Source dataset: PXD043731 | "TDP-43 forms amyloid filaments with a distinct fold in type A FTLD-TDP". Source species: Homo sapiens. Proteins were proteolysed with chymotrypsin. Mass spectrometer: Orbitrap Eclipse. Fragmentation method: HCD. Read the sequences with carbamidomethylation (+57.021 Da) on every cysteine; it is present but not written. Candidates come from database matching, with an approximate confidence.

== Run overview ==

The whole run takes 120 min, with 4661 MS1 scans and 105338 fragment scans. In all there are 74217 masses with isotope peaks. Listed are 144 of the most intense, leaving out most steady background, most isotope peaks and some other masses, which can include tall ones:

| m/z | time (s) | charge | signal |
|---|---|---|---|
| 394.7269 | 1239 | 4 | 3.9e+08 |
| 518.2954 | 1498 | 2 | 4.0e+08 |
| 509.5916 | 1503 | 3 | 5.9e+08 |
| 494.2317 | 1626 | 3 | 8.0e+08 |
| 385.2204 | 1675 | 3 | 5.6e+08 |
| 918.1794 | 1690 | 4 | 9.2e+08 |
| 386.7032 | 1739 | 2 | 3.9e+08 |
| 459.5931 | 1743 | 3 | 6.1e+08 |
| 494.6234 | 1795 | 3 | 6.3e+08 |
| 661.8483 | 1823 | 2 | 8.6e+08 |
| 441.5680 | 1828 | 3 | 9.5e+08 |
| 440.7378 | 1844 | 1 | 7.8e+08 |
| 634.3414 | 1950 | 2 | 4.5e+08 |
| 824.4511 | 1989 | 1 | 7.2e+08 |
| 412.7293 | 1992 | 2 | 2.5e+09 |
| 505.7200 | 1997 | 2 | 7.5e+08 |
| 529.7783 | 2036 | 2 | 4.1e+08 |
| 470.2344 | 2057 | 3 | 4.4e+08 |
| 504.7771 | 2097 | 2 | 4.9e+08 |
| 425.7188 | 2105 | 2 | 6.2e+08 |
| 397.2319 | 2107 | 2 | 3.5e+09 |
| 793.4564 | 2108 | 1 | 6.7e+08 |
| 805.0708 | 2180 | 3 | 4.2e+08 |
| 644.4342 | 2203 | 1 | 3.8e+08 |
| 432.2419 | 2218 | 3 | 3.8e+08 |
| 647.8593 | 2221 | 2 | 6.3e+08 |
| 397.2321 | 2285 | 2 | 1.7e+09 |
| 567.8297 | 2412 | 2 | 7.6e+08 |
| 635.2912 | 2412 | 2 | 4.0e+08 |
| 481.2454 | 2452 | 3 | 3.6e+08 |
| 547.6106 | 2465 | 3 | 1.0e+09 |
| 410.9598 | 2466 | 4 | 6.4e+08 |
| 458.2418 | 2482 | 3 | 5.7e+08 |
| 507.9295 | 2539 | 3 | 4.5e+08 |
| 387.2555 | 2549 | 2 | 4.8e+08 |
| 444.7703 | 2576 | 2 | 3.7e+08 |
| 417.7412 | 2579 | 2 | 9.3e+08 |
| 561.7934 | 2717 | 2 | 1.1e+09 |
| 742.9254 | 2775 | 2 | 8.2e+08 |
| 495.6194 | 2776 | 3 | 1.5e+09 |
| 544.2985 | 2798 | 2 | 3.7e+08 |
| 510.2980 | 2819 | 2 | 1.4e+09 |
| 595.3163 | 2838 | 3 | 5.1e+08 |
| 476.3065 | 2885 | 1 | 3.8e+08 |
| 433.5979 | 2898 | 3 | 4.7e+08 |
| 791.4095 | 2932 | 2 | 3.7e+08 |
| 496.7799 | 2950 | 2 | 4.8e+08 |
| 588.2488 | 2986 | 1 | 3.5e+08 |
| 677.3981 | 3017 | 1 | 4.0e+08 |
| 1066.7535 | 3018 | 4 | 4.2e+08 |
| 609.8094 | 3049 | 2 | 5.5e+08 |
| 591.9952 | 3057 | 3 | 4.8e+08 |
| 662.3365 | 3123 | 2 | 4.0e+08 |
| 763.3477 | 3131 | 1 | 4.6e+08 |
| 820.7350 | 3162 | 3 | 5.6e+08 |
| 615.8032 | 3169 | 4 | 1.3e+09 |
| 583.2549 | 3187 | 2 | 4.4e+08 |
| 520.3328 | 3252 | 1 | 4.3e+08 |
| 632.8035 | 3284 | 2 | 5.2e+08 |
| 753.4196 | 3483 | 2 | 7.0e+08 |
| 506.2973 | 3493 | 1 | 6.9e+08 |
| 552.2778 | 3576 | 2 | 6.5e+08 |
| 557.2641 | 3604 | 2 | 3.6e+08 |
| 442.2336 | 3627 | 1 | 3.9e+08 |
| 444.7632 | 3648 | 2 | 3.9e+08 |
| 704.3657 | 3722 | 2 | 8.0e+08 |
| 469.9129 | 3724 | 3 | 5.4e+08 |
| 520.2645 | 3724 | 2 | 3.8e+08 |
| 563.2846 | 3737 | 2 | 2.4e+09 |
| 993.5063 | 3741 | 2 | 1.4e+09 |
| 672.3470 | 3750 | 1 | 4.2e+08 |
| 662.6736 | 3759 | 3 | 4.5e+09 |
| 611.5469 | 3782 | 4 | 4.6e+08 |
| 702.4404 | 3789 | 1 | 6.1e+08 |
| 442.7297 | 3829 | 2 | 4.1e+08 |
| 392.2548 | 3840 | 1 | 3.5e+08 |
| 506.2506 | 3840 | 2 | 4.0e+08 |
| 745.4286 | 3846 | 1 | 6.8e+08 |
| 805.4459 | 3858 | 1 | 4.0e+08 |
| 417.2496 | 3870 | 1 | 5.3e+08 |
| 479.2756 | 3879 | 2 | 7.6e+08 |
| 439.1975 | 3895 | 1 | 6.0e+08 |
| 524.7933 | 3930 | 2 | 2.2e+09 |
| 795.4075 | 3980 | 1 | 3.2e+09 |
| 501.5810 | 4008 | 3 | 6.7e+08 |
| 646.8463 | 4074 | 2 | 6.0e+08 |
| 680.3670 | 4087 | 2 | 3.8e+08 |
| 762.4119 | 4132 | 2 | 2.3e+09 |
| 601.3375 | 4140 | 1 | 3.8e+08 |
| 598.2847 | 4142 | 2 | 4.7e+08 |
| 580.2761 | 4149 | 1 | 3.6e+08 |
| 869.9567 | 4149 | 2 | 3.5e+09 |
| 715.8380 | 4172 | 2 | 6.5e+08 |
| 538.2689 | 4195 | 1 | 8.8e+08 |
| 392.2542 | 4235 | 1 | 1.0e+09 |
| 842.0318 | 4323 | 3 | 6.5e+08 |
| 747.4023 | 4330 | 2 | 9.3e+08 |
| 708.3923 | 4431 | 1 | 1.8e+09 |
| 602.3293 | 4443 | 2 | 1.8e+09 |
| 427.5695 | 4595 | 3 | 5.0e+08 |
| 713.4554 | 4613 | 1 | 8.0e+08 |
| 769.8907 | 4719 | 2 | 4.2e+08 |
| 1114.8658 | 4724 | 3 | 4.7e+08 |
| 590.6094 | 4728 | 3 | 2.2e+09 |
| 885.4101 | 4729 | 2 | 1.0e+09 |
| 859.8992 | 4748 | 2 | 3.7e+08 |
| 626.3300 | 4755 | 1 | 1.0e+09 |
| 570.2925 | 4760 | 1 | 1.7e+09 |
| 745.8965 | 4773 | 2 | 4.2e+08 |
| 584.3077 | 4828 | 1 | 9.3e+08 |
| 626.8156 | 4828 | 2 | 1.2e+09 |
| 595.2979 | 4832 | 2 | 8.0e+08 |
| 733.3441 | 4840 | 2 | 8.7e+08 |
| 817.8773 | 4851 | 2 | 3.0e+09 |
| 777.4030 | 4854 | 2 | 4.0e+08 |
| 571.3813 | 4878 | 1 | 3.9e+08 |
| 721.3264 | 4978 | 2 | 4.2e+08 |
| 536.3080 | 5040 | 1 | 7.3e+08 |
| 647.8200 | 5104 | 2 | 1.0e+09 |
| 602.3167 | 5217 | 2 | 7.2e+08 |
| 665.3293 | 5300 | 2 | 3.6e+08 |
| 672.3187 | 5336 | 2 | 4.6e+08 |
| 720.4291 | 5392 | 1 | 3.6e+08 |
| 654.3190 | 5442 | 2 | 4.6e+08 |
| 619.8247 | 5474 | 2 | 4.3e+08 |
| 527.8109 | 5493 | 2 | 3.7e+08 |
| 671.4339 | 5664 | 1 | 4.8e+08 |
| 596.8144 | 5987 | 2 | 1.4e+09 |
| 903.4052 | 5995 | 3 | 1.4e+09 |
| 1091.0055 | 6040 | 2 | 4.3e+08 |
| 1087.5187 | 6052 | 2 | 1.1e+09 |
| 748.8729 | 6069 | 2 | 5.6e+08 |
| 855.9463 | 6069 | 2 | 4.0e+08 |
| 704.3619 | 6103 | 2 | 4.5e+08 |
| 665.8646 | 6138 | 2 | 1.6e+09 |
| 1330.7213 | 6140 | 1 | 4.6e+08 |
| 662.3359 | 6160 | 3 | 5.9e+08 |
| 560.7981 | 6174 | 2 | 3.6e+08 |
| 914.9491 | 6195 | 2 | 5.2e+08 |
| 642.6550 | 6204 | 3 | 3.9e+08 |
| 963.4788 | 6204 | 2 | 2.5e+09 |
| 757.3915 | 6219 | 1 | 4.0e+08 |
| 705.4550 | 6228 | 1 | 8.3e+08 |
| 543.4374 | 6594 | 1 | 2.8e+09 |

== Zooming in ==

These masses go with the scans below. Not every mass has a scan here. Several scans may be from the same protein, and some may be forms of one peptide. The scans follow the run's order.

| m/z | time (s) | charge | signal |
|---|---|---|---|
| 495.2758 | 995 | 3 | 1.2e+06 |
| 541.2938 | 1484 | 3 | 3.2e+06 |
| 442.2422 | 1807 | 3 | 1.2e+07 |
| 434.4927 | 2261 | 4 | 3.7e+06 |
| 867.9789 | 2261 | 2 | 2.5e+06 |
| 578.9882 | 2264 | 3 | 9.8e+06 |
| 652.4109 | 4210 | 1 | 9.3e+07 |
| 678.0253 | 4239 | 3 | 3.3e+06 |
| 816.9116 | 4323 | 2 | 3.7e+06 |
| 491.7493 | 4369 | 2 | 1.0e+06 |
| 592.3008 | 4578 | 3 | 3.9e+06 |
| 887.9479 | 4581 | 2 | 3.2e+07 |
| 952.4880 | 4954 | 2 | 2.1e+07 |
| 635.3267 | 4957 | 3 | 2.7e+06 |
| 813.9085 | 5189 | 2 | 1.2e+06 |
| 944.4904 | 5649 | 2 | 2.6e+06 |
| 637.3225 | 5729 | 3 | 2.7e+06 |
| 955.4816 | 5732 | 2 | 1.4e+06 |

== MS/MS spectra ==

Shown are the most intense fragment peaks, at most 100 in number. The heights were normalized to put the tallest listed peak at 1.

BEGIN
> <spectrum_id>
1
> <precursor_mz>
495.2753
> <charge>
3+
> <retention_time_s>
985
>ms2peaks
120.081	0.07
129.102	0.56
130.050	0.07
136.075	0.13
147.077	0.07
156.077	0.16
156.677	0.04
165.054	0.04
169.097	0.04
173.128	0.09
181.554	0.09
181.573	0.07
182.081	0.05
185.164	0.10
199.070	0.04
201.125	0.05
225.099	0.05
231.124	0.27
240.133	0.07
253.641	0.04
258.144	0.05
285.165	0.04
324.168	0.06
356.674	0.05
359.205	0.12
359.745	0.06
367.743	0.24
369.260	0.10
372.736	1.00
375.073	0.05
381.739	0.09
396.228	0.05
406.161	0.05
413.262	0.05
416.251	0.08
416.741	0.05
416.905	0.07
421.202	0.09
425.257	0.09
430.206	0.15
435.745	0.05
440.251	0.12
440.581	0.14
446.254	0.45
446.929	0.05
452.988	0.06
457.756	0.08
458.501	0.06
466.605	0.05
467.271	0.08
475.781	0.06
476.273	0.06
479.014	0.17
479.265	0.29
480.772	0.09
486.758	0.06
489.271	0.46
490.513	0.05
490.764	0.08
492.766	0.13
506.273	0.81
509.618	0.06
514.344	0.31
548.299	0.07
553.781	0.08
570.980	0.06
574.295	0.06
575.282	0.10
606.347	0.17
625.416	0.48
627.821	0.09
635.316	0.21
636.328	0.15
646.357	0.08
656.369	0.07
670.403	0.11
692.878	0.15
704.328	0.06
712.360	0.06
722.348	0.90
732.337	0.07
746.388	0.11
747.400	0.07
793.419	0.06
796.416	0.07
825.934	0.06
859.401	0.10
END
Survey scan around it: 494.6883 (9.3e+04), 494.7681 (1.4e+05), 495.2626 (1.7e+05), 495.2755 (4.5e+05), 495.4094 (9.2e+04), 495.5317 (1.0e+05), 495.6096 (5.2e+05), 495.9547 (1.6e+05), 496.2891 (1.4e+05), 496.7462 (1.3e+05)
Peaks accounted for: {"120.081": "imm F", "185.164": "a2", "225.099": "internal HS", "253.641": "y4++", "285.165": "internal RQ", "369.260": "b3", "372.736": "b6-H2O++", "381.739": "b6++", "413.262": "internal RQK", "416.251": "b7-H2O++", "416.741": "b7-NH3++", "421.202": "y7-H2O++", "425.257": "b7++", "430.206": "y7++", "480.772": "b8-H2O++", "489.271": "precursor-H2O+++", "506.273": "y4", "625.416": "b5", "627.821": "y10-NH3++", "635.316": "y5", "636.328": "y10++", "692.878": "y11++", "704.328": "y6-H2O", "722.348": "y6", "859.401": "y7"}
Call: VLRQKHSEPSRF
Posterior probability: 99%
Other possibilities: none in contention
Source protein: Neurofilament light polypeptide (NEFL, P07196)

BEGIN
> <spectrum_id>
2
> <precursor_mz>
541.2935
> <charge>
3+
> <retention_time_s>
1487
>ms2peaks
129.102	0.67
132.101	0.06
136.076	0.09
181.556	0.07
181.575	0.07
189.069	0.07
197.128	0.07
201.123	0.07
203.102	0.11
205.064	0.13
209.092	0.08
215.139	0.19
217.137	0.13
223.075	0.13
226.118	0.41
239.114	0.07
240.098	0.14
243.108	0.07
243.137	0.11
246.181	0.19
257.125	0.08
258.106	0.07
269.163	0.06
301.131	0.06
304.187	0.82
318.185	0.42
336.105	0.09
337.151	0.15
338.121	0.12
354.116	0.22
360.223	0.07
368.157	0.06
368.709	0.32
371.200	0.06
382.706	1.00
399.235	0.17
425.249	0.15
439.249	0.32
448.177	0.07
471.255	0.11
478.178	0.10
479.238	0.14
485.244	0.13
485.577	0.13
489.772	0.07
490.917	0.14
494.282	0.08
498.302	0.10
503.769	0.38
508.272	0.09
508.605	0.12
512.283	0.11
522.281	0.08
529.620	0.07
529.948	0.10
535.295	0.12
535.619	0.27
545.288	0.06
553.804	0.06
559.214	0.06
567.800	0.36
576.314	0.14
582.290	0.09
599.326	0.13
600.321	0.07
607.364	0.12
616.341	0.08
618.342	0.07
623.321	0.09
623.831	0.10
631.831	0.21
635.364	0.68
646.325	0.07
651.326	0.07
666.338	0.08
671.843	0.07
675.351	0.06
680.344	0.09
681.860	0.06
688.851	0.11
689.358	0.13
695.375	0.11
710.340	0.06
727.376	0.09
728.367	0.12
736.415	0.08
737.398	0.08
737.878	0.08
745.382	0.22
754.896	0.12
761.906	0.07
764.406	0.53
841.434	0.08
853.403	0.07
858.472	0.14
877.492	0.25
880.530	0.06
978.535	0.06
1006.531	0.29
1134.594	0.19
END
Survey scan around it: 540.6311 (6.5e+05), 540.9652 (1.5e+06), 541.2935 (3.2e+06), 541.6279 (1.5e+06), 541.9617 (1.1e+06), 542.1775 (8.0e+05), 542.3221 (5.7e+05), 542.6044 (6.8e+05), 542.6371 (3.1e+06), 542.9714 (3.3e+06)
Peaks accounted for: {"215.139": "a2", "243.108": "internal QN", "243.137": "b2", "246.181": "y2", "257.125": "internal QQ", "318.185": "b5++", "360.223": "y3", "382.706": "b6++", "399.235": "b3", "439.249": "b7++", "471.255": "y4-NH3", "498.302": "b4", "503.769": "b8++", "522.281": "internal ERVH", "535.295": "precursor-H2O+++", "535.619": "precursor-NH3+++", "567.800": "b9++", "607.364": "a5", "616.341": "y5", "618.342": "b5-NH3", "623.321": "b10-NH3++", "631.831": "b10++", "635.364": "b5", "680.344": "b11-NH3++", "681.860": "y11-NH3++", "688.851": "b11++", "689.358": "b11++ M+1", "727.376": "y6-H2O", "728.367": "y6-NH3", "736.415": "a6", "745.382": "y6", "754.896": "y12++", "764.406": "b6", "841.434": "y7-NH3", "858.472": "y7", "877.492": "b7", "978.535": "a8", "1006.531": "b8", "1134.594": "b9"}
Call: IERVHELEQQNKV
Posterior probability: 99%
Other possibilities: none in contention
Source protein: Neurofilament light polypeptide (NEFL, P07196)

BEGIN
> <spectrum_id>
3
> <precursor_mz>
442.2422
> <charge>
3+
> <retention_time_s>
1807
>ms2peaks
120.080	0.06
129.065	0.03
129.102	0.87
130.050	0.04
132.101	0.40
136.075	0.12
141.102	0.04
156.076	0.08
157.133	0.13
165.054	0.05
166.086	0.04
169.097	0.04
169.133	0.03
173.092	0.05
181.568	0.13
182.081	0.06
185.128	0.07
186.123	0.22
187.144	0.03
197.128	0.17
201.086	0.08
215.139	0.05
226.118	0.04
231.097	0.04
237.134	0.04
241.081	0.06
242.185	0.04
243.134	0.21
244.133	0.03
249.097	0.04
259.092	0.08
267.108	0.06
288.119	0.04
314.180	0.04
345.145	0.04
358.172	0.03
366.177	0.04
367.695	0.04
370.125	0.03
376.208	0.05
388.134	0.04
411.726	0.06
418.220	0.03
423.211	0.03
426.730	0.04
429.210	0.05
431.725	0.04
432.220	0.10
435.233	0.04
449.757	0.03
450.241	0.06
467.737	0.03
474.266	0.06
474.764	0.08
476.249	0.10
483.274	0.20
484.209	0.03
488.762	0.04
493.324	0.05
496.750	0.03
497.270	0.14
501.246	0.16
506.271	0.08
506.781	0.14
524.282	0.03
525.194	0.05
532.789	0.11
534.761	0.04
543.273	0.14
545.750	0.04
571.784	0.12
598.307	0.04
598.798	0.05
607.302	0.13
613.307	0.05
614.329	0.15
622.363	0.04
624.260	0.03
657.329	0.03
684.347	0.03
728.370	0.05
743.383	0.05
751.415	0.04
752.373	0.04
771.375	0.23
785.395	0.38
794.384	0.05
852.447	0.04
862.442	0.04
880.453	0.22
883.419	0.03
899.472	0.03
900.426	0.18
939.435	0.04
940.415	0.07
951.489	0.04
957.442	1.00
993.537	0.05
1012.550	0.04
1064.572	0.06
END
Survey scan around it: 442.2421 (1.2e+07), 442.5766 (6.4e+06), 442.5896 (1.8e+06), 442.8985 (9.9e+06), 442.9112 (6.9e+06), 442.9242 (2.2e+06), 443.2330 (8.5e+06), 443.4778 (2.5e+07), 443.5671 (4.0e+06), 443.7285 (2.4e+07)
Peaks accounted for: {"129.102": "b2++", "132.101": "y1", "243.134": "y2-H2O", "366.177": "internal VHE", "367.695": "b6-NH3++", "370.125": "internal EEE-H2O", "376.208": "b6++", "388.134": "internal EEE", "431.725": "b7-H2O++", "432.220": "b7-NH3++", "488.762": "b8-NH3++", "493.324": "b4", "497.270": "b8++", "524.282": "b9-NH3++", "525.194": "internal HEEE", "532.789": "b9++", "534.761": "y9++", "622.363": "b5", "751.415": "b6", "862.442": "b7-H2O", "880.453": "b7", "993.537": "b8", "1064.572": "b9"}
Call: KKVHEEEIAEL
Posterior probability: 99%
Other possibilities: none in contention
Source protein: Neurofilament light polypeptide (NEFL, P07196)

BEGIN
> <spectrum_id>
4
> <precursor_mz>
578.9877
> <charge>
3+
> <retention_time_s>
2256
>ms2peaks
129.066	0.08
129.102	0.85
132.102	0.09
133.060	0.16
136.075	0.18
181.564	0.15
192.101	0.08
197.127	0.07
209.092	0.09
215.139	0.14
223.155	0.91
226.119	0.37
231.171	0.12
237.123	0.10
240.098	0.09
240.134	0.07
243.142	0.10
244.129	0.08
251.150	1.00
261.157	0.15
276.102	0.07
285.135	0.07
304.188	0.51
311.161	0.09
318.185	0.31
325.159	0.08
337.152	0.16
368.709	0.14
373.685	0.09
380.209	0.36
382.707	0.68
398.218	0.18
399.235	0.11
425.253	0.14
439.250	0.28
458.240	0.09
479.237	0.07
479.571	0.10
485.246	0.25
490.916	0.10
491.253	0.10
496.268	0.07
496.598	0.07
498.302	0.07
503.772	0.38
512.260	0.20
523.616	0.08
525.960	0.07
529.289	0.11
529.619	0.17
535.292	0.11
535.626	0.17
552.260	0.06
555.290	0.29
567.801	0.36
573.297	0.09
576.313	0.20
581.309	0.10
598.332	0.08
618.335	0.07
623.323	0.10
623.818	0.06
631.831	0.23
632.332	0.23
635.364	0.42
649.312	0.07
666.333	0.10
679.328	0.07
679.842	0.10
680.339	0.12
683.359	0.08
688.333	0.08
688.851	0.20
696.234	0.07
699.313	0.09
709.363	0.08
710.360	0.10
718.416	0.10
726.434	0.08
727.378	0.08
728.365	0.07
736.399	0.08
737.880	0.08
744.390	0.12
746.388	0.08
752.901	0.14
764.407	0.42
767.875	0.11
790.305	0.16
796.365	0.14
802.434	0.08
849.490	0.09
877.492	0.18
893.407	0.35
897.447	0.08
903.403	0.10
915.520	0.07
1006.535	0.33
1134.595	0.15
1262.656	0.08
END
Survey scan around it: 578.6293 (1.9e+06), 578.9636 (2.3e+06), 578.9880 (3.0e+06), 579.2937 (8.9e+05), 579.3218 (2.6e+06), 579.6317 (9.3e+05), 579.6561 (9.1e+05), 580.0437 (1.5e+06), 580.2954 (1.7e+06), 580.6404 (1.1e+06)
Against scan 2, this peptide measures about 113.08 Da heavier. Recurring here: scan 2's b7, b7++, b8, b8++, b9, b9++, b10++ and b11++.
Peaks accounted for: {"132.102": "y1", "215.139": "a2", "231.171": "y2", "318.185": "b5++", "382.707": "b6++", "399.235": "b3", "439.250": "b7++", "498.302": "b4", "503.772": "b8++", "567.801": "b9++", "618.335": "b5-NH3", "631.831": "b10++", "632.332": "b10++ M+1", "635.364": "b5", "679.842": "b11-H2O++", "680.339": "b11-NH3++", "688.851": "b11++", "744.390": "b12-NH3++", "752.901": "b12++", "764.407": "b6", "802.434": "b13++", "877.492": "b7", "1006.535": "b8", "1134.595": "b9", "1262.656": "b10"}
Call: IERVHELEQQNKVL
Posterior probability: 99%
Other possibilities: none in contention
Source protein: Neurofilament light polypeptide (NEFL, P07196)

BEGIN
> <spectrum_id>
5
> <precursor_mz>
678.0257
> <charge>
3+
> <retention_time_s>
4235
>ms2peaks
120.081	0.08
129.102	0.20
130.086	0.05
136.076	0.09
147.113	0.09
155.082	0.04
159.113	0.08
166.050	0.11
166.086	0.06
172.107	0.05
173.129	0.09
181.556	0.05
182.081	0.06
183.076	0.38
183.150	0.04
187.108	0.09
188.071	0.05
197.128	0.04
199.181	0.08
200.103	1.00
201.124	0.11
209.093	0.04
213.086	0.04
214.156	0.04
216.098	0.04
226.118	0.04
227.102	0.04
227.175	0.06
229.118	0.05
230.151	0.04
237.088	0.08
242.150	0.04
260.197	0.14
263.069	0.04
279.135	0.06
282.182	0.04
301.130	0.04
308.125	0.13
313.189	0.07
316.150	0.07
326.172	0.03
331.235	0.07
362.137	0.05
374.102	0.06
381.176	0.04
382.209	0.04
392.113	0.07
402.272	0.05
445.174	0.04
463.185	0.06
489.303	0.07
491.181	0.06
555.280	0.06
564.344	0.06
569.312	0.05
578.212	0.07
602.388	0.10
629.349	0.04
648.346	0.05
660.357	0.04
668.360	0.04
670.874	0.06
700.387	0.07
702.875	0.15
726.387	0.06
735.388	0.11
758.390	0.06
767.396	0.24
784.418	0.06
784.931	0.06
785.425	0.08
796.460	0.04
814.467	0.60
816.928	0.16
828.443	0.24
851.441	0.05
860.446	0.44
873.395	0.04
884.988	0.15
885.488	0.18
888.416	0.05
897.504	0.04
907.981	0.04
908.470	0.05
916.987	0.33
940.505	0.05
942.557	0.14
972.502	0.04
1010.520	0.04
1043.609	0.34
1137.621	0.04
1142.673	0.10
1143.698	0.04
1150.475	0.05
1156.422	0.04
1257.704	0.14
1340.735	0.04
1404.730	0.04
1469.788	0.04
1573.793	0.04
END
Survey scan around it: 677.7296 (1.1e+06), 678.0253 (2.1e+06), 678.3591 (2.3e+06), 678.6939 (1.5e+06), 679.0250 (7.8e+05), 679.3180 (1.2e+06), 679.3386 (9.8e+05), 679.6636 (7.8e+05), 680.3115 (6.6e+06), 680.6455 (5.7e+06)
Peaks accounted for: {"129.102": "y1-H2O", "130.086": "y1-NH3", "147.113": "y1", "159.113": "internal SV-CO", "172.107": "a2", "173.129": "internal IS-CO", "183.076": "b2-NH3", "187.108": "internal SV", "200.103": "b2", "201.124": "internal IS", "213.086": "internal PD", "214.156": "internal QI-CO", "229.118": "internal VE", "230.151": "internal TK", "242.150": "internal QI", "260.197": "y2", "263.069": "internal M[Oxidation]D", "313.189": "b3", "316.150": "internal SVE", "326.172": "internal PDL", "331.235": "y3", "362.137": "internal M[Oxidation]DV", "374.102": "internal EM[Oxidation]D-H2O", "382.209": "b4-H2O", "392.113": "internal EM[Oxidation]D", "402.272": "y4", "463.185": "internal SVEM[Oxidation]", "489.303": "y5", "491.181": "internal VEM[Oxidation]D", "555.280": "internal PDLSAA", "602.388": "y6", "670.874": "y13-CH4SO++", "700.387": "y7-NH3", "702.875": "y13++", "758.390": "y14-H2O++", "767.396": "y14++", "784.931": "y15-CH4SO++", "796.460": "y8-H2O", "814.467": "y8", "816.928": "y15++", "828.443": "y16-CH4SO++", "851.441": "y16-H2O++", "860.446": "y16++", "884.988": "y17-CH4SO++", "885.488": "y17-CH4SO++ M+1", "907.981": "y17-H2O++", "908.470": "y17-NH3++", "916.987": "y17++", "942.557": "y9", "972.502": "y18-NH3++", "1043.609": "y10", "1142.673": "y11", "1257.704": "y12", "1340.735": "y13-CH4SO", "1404.730": "y13", "1469.788": "y14-CH4SO"}
Call: AQISVEM[Oxidation]DVTKPDLSAALK
Posterior probability: 99%
Other possibilities: none in contention
Source protein: Neurofilament light polypeptide (NEFL, P07196)

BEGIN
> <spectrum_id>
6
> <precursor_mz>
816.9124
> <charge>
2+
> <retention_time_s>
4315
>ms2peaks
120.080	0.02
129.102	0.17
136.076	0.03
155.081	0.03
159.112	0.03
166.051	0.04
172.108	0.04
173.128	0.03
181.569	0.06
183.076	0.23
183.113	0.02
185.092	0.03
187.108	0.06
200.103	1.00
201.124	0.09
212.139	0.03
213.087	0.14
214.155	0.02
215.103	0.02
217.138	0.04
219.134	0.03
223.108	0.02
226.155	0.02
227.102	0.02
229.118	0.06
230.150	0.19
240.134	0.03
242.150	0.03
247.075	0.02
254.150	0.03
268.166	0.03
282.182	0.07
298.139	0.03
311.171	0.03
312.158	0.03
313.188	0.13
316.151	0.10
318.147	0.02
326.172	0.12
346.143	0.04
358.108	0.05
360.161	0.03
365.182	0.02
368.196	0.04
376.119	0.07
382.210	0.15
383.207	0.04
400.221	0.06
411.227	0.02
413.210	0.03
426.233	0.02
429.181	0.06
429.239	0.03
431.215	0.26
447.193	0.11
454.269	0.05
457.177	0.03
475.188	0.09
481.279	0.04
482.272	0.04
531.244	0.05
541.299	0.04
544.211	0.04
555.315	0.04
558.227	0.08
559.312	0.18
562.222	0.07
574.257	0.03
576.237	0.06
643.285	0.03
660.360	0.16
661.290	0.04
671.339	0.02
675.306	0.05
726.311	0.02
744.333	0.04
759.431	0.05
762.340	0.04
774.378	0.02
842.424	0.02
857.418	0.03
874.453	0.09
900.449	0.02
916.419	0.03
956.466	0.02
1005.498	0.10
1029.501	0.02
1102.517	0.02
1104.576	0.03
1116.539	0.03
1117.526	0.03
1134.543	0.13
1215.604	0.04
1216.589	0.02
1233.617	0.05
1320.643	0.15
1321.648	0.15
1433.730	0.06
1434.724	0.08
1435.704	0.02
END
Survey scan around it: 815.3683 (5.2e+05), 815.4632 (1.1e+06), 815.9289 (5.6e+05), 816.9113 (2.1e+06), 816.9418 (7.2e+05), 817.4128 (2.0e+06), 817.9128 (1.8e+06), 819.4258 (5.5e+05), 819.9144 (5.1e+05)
Relative to scan 5, this peptide measures about 399.25 Da lighter. The peaks in common include scan 5's b2 and b3. Moved by the same mass: that scan's y13 to 1005.498 (y9 here).
Peaks accounted for: {"159.112": "internal SV-CO", "172.108": "a2", "183.076": "b2-NH3", "185.092": "internal PD-CO", "187.108": "internal SV", "200.103": "b2", "201.124": "y2-H2O", "212.139": "internal TK-H2O", "213.087": "internal PD", "214.155": "internal QI-CO", "215.103": "internal DV", "219.134": "y2", "226.155": "internal KP", "229.118": "internal VE", "230.150": "internal TK", "242.150": "internal QI", "247.075": "internal MD", "313.188": "b3", "316.151": "y3-H2O", "326.172": "internal PDL", "346.143": "internal MDV", "358.108": "internal EMD-H2O", "360.161": "internal VEM", "376.119": "internal EMD", "382.210": "b4-H2O", "400.221": "b4", "413.210": "y4-H2O", "429.239": "internal ISVE", "431.215": "y4", "447.193": "internal SVEM", "454.269": "internal KPDL", "475.188": "internal VEMD", "481.279": "b5-H2O", "541.299": "y5-H2O", "559.312": "y5", "660.360": "y6", "759.431": "y7", "874.453": "y8", "1005.498": "y9", "1116.539": "y10-H2O", "1117.526": "y10-NH3", "1134.543": "y10", "1215.604": "y11-H2O", "1216.589": "y11-NH3", "1233.617": "y11", "1320.643": "y12", "1321.648": "y12 M+1", "1433.730": "y13", "1434.724": "y13 M+1"}
Call: AQISVEMDVTKPDLS
Posterior probability: 99%
Other possibilities: none in contention
Source protein: Neurofilament light polypeptide (NEFL, P07196)

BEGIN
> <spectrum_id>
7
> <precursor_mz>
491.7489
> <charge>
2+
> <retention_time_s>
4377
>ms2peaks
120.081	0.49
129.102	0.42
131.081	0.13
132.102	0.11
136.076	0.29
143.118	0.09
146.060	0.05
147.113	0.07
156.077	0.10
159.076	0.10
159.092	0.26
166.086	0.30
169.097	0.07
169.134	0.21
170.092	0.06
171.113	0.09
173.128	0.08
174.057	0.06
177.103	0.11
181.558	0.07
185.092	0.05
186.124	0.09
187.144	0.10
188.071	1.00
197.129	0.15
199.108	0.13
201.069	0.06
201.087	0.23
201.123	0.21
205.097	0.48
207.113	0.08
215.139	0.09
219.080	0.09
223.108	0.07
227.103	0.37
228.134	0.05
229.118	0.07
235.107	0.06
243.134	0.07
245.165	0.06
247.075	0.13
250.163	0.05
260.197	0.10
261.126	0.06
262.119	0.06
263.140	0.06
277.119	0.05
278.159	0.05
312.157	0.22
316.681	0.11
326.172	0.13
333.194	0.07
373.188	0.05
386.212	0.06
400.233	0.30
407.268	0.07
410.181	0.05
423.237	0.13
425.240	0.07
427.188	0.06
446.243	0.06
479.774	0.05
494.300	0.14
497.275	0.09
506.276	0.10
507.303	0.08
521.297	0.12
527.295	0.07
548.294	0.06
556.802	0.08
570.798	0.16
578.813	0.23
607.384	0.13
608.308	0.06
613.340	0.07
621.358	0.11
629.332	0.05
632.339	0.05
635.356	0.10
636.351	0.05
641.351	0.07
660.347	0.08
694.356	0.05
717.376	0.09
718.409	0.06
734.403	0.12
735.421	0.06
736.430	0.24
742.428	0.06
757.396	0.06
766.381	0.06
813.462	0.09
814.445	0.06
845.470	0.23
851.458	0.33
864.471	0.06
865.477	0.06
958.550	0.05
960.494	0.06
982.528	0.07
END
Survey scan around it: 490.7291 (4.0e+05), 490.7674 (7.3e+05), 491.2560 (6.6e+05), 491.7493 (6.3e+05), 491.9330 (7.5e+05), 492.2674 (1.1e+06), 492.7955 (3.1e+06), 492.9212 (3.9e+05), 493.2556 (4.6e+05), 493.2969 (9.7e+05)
Peaks accounted for: {"120.081": "imm F", "129.102": "y1-H2O", "147.113": "y1", "219.080": "a2", "247.075": "b2", "260.197": "y2", "407.268": "y3", "494.300": "y4", "607.384": "y5", "718.409": "y6-H2O", "736.430": "y6", "851.458": "y7"}
Call: MDEISFLK
Posterior probability: 99%
Other possibilities: none in contention
Source protein: Neurofilament light polypeptide (NEFL, P07196)

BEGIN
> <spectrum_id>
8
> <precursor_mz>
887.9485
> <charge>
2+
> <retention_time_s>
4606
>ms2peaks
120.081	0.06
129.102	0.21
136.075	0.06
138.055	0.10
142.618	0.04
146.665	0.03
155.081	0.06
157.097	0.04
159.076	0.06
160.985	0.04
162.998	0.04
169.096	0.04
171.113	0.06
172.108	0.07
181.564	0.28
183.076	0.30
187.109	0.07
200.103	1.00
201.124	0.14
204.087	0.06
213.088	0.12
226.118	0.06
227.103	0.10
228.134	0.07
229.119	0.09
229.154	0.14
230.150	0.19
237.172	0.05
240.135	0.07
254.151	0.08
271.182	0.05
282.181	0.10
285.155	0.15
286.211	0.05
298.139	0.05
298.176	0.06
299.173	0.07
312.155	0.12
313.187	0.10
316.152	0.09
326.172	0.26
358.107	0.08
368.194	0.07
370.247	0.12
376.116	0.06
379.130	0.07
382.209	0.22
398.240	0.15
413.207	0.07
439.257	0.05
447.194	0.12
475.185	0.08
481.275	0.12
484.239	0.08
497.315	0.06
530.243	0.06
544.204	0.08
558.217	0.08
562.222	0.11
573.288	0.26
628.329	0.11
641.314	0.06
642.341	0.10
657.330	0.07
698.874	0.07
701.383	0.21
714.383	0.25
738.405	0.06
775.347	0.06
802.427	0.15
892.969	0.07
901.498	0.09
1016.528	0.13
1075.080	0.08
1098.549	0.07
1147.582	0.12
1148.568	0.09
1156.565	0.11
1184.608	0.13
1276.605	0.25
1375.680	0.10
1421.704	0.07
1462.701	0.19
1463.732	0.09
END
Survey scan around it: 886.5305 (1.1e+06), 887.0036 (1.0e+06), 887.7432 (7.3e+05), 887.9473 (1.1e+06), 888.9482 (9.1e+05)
Against scan 6, this peptide measures about 142.07 Da heavier. Recurring here: that scan's b2 and b3. Moved by the same mass: scan 6's y4 to 573.288 (y6 here), y5 to 701.383 (y7 here), y6 to 802.427 (y8 here), y7 to 901.498 (y9 here), y8 to 1016.528 (y10 here).
Peaks accounted for: {"172.108": "a2", "183.076": "b2-NH3", "200.103": "b2", "298.139": "internal SVE-H2O", "313.187": "b3", "316.152": "internal SVE", "326.172": "internal PDL", "358.107": "internal EMD-H2O", "376.116": "internal EMD", "382.209": "b4-H2O", "475.185": "internal VEMD", "481.275": "b5-H2O", "484.239": "internal PDLSA", "573.288": "y6", "628.329": "b6", "701.383": "y7", "802.427": "y8", "901.498": "y9", "1016.528": "y10", "1184.608": "b11-H2O", "1276.605": "y12", "1375.680": "y13", "1462.701": "y14"}
Call: AQISVEMDVTKPDLSAA
Posterior probability: 99%
Other possibilities: none in contention
Source protein: Neurofilament light polypeptide (NEFL, P07196)

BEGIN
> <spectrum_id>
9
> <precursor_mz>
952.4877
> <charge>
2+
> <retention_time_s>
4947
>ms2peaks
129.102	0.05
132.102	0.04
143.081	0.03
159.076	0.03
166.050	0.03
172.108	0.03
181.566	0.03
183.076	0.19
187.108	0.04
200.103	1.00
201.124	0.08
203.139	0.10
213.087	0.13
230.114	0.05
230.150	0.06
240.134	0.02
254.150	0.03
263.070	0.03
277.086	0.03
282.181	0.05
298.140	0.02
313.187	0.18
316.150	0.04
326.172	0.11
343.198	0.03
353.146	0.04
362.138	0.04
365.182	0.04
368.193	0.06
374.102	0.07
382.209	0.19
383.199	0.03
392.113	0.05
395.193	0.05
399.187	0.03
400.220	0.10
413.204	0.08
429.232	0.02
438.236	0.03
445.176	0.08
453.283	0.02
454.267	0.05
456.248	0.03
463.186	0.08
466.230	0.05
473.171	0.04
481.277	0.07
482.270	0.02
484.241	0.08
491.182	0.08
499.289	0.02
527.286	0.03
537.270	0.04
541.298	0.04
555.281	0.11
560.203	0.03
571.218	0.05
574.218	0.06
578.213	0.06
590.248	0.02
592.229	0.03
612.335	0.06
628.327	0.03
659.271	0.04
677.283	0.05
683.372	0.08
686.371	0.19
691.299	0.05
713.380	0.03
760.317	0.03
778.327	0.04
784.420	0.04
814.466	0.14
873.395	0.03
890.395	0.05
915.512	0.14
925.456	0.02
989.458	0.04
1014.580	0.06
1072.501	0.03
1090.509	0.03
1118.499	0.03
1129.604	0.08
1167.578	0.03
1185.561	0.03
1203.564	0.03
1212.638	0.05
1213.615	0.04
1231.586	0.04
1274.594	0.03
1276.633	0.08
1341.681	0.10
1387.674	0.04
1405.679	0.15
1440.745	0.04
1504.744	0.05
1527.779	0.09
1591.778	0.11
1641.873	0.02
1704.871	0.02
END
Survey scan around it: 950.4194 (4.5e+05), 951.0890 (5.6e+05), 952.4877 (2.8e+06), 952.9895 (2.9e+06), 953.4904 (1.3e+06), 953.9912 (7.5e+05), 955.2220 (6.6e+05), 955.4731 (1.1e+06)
Relative to scan 5, this peptide measures about 128.09 Da lighter. The peaks in common include scan 5's b2 and b3. Moved by the same mass: that scan's y2 to 132.102 (y1 here), y3 to 203.139 (y2 here), y8 to 686.371 (y7 here), y9 to 814.466 (y8 here), y10 to 915.512 (y9 here).
Peaks accounted for: {"132.102": "y1", "143.081": "internal AA", "159.076": "internal SA", "172.108": "a2", "183.076": "b2-NH3", "187.108": "internal SV", "200.103": "b2", "201.124": "internal IS", "203.139": "y2", "213.087": "internal PD", "230.114": "internal SAA", "230.150": "internal TK", "263.070": "internal M[Oxidation]D", "277.086": "internal EM[Oxidation]", "298.140": "internal SVE-H2O", "313.187": "b3", "316.150": "internal SVE", "326.172": "internal PDL", "343.198": "y4-H2O", "362.138": "internal M[Oxidation]DV", "374.102": "internal EM[Oxidation]D-H2O", "382.209": "b4-H2O", "392.113": "internal EM[Oxidation]D", "400.220": "b4", "413.204": "internal PDLS", "429.232": "internal ISVE", "454.267": "internal KPDL", "463.186": "internal SVEM[Oxidation]", "481.277": "b5-H2O", "484.241": "internal PDLSA", "491.182": "internal VEM[Oxidation]D", "499.289": "b5", "628.327": "b6", "686.371": "y7", "814.466": "y8", "890.395": "b8", "915.512": "y9", "925.456": "b9-CH4SO", "989.458": "b9", "1014.580": "y10", "1072.501": "b10-H2O", "1090.509": "b10", "1129.604": "y11", "1212.638": "y12-CH4SO", "1276.633": "y12", "1341.681": "y13-CH4SO", "1387.674": "y13-H2O", "1405.679": "y13", "1504.744": "y14", "1527.779": "y15-CH4SO", "1591.778": "y15", "1704.871": "y16"}
Call: AQISVEM[Oxidation]DVTKPDLSAAL
Posterior probability: 99%
Other possibilities: none in contention
Source protein: Neurofilament light polypeptide (NEFL, P07196)

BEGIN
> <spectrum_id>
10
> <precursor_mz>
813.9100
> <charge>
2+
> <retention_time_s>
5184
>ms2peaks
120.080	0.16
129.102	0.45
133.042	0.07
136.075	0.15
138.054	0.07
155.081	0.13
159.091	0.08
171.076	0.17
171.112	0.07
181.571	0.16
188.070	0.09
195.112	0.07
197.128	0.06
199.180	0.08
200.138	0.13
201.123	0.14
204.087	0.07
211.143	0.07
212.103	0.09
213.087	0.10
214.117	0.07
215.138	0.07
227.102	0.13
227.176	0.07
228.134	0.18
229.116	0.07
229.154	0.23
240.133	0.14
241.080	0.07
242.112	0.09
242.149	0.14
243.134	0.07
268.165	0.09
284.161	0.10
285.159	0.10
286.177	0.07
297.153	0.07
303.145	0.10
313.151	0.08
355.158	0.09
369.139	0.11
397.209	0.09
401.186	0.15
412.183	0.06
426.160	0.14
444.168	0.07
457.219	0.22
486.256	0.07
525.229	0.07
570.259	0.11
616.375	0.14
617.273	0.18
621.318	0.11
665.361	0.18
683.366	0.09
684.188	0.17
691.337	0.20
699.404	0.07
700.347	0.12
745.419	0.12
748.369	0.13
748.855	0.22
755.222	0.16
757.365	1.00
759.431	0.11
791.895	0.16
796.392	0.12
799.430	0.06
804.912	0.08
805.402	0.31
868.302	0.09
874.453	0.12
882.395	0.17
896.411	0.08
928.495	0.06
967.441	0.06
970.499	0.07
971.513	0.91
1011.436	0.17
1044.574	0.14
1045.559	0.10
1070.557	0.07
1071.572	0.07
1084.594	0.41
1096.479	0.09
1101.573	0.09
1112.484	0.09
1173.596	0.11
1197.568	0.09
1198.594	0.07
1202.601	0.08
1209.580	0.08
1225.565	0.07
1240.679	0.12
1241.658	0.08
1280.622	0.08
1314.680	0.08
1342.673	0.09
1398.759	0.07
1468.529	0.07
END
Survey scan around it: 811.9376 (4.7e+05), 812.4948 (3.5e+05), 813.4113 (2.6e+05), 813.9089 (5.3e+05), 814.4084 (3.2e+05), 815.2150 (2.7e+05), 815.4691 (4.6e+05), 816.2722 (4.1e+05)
Peaks accounted for: {"228.134": "y2-H2O", "229.116": "y2-NH3", "616.375": "y5", "665.361": "y11++", "691.337": "b12++", "745.419": "y6", "748.369": "b13++", "804.912": "precursor-H2O++", "805.402": "precursor-NH3++", "874.453": "y7", "882.395": "b8", "1011.436": "b9", "1044.574": "y9", "1112.484": "b10", "1173.596": "y10", "1197.568": "a11", "1225.565": "b11"}
Call: [Gln->pyro-Glu]-QGEREGLEETLRNL
Posterior probability: 99%
Other possibilities: none in contention
Source protein: Neurofilament light polypeptide (NEFL, P07196)

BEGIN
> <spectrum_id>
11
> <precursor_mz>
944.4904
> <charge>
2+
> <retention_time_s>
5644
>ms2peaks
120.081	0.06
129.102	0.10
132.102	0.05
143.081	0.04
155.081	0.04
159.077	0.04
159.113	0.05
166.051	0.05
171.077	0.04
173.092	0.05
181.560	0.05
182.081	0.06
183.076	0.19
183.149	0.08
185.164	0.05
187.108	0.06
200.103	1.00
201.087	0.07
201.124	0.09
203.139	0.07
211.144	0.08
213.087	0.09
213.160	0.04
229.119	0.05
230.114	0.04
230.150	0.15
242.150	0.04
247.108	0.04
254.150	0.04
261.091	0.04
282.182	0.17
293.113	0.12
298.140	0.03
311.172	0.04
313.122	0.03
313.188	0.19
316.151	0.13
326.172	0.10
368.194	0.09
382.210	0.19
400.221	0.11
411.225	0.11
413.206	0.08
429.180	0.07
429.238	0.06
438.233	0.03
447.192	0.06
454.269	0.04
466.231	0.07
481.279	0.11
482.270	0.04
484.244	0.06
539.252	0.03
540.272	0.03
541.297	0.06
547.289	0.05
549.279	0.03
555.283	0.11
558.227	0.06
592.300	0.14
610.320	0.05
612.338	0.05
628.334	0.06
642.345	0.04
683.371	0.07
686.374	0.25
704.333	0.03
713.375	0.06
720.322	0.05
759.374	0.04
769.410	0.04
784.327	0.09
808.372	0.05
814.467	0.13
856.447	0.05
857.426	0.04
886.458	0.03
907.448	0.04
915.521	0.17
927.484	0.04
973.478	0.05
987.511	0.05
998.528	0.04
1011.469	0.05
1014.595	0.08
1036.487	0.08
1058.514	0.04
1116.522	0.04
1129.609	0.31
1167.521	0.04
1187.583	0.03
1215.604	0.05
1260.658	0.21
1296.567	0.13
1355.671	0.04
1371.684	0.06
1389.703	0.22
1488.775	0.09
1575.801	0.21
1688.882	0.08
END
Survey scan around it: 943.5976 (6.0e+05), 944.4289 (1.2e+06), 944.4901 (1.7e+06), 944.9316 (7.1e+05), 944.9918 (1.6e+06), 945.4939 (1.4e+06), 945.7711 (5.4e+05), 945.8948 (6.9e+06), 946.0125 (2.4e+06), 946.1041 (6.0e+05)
Relative to scan 9, this peptide measures about 15.99 Da lighter. Recurring here: scan 9's b6, y1, y2, y7, y8, y9, y10 and y11. Moved by the same mass: scan 9's b9 to 973.478, y12 to 1260.658, y13 to 1389.703, y14 to 1488.775, y15 to 1575.801.
Peaks accounted for: {"132.102": "y1", "143.081": "internal AA", "159.077": "internal SA", "159.113": "internal SV-CO", "183.076": "b2-NH3", "187.108": "internal SV", "200.103": "b2", "201.124": "internal IS", "203.139": "y2", "213.087": "internal PD", "229.119": "internal VE", "230.114": "internal SAA", "230.150": "internal TK", "242.150": "internal QI", "261.091": "internal EM", "298.140": "internal SVE-H2O", "313.188": "b3", "316.151": "internal SVE", "326.172": "internal PDL", "382.210": "b4-H2O", "400.221": "b4", "413.206": "internal PDLS", "429.238": "internal ISVE", "447.192": "internal SVEM", "454.269": "internal KPDL", "481.279": "b5-H2O", "482.270": "b5-NH3", "484.244": "internal PDLSA", "555.283": "internal PDLSAA", "610.320": "b6-H2O", "628.334": "b6", "686.374": "y7", "759.374": "b7", "814.467": "y8", "915.521": "y9", "973.478": "b9", "1014.595": "y10", "1129.609": "y11", "1260.658": "y12", "1371.684": "y13-H2O", "1389.703": "y13", "1488.775": "y14", "1575.801": "y15", "1688.882": "y16"}
Call: AQISVEMDVTKPDLSAAL
Posterior probability: 99%
Other possibilities: none in contention
Source protein: Neurofilament light polypeptide (NEFL, P07196)

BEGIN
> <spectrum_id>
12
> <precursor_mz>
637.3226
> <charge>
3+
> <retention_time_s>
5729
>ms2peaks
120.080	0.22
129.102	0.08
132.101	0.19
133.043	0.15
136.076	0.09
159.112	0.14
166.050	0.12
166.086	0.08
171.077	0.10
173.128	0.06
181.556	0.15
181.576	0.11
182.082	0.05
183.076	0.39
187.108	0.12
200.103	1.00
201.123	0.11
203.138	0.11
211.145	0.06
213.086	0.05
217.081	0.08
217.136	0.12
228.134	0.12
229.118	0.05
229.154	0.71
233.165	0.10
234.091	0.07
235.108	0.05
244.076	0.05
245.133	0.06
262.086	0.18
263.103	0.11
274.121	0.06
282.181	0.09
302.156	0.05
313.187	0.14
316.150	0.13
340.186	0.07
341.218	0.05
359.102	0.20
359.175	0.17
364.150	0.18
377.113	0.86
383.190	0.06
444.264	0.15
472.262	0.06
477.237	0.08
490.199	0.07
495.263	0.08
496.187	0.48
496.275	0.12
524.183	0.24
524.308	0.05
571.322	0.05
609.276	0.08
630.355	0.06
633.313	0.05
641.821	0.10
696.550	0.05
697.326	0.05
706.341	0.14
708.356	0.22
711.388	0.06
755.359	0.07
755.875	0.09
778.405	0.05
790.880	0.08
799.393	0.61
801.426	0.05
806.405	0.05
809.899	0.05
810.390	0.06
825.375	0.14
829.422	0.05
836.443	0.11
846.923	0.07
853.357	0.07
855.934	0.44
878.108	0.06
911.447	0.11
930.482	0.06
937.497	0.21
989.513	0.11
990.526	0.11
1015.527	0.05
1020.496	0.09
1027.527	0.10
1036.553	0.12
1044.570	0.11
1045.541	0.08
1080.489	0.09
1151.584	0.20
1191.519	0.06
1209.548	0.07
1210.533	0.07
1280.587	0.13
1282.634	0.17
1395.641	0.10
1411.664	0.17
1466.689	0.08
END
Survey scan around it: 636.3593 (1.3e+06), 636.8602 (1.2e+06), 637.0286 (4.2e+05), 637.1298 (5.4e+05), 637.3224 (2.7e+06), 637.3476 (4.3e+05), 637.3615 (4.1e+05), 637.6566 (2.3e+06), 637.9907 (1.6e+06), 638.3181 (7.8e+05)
Against scan 11, the neutral mass is about 21.98 Da heavier. Recurring here: scan 11's b2, b3, y1 and y2. Moved by the same mass: that scan's y7 to 708.356, y8 to 836.443, y9 to 937.497, y10 to 1036.553, y11 to 1151.584.
Peaks accounted for: {"132.101": "y1", "183.076": "b2-NH3", "200.103": "b2", "203.138": "y2", "313.187": "b3", "316.150": "internal SVE", "383.190": "b4-NH3", "633.313": "y12-NH3++", "641.821": "y12++", "697.326": "y13-H2O++", "706.341": "y13++", "708.356": "y7", "755.875": "y14++", "790.880": "y15-NH3++", "799.393": "y15++", "809.899": "b15-H2O++", "810.390": "b15-NH3++", "836.443": "y8", "846.923": "y16-H2O++", "855.934": "y16++", "911.447": "y17-NH3++", "937.497": "y9", "1036.553": "y10", "1151.584": "y11", "1282.634": "y12", "1411.664": "y13"}
Call: AQISVEMDVTKPDLSAAL with a sodium ion in place of a proton (+21.982 Da) (unlocalised)
Posterior probability: 90%
Other possibilities: none in contention
Source protein: Neurofilament light polypeptide (NEFL, P07196)

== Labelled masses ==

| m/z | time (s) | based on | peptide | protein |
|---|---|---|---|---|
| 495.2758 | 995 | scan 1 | VLRQKHSEPSRF | NEFL |
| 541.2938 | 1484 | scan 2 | IERVHELEQQNKV | NEFL |
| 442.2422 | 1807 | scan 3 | KKVHEEEIAEL | NEFL |
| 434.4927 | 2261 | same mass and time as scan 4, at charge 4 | IERVHELEQQNKVL | NEFL |
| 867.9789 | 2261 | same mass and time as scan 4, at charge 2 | IERVHELEQQNKVL | NEFL |
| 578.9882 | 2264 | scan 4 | IERVHELEQQNKVL | NEFL |
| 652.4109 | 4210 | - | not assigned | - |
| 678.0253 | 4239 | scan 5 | AQISVEM[Oxidation]DVTKPDLSAALK | NEFL |
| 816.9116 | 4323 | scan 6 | AQISVEMDVTKPDLS | NEFL |
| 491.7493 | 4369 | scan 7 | MDEISFLK | NEFL |
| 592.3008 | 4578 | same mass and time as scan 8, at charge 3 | AQISVEMDVTKPDLSAA | NEFL |
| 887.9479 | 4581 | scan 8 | AQISVEMDVTKPDLSAA | NEFL |
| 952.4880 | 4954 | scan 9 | AQISVEM[Oxidation]DVTKPDLSAAL | NEFL |
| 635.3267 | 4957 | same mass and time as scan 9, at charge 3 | AQISVEM[Oxidation]DVTKPDLSAAL | NEFL |
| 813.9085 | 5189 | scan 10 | [Gln->pyro-Glu]-QGEREGLEETLRNL | NEFL |
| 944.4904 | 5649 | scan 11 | AQISVEMDVTKPDLSAAL | NEFL |
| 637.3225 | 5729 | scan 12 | AQISVEMDVTKPDLSAAL with a sodium ion in place of a proton (+21.982 Da) (unlocalised) | NEFL |
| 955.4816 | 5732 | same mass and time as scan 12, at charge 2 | AQISVEMDVTKPDLSAAL with a sodium ion in place of a proton (+21.982 Da) (unlocalised) | NEFL |

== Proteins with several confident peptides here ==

- Scans 1, 2, 3, 4, 5, 6, 7, 8, 9, 10, 11 and 12: 10 peptides of Neurofilament light polypeptide (NEFL, P07196). These scans cover residues 105-118, 124-135, 161-174, 217-234 and 241-259 of its 543 residues.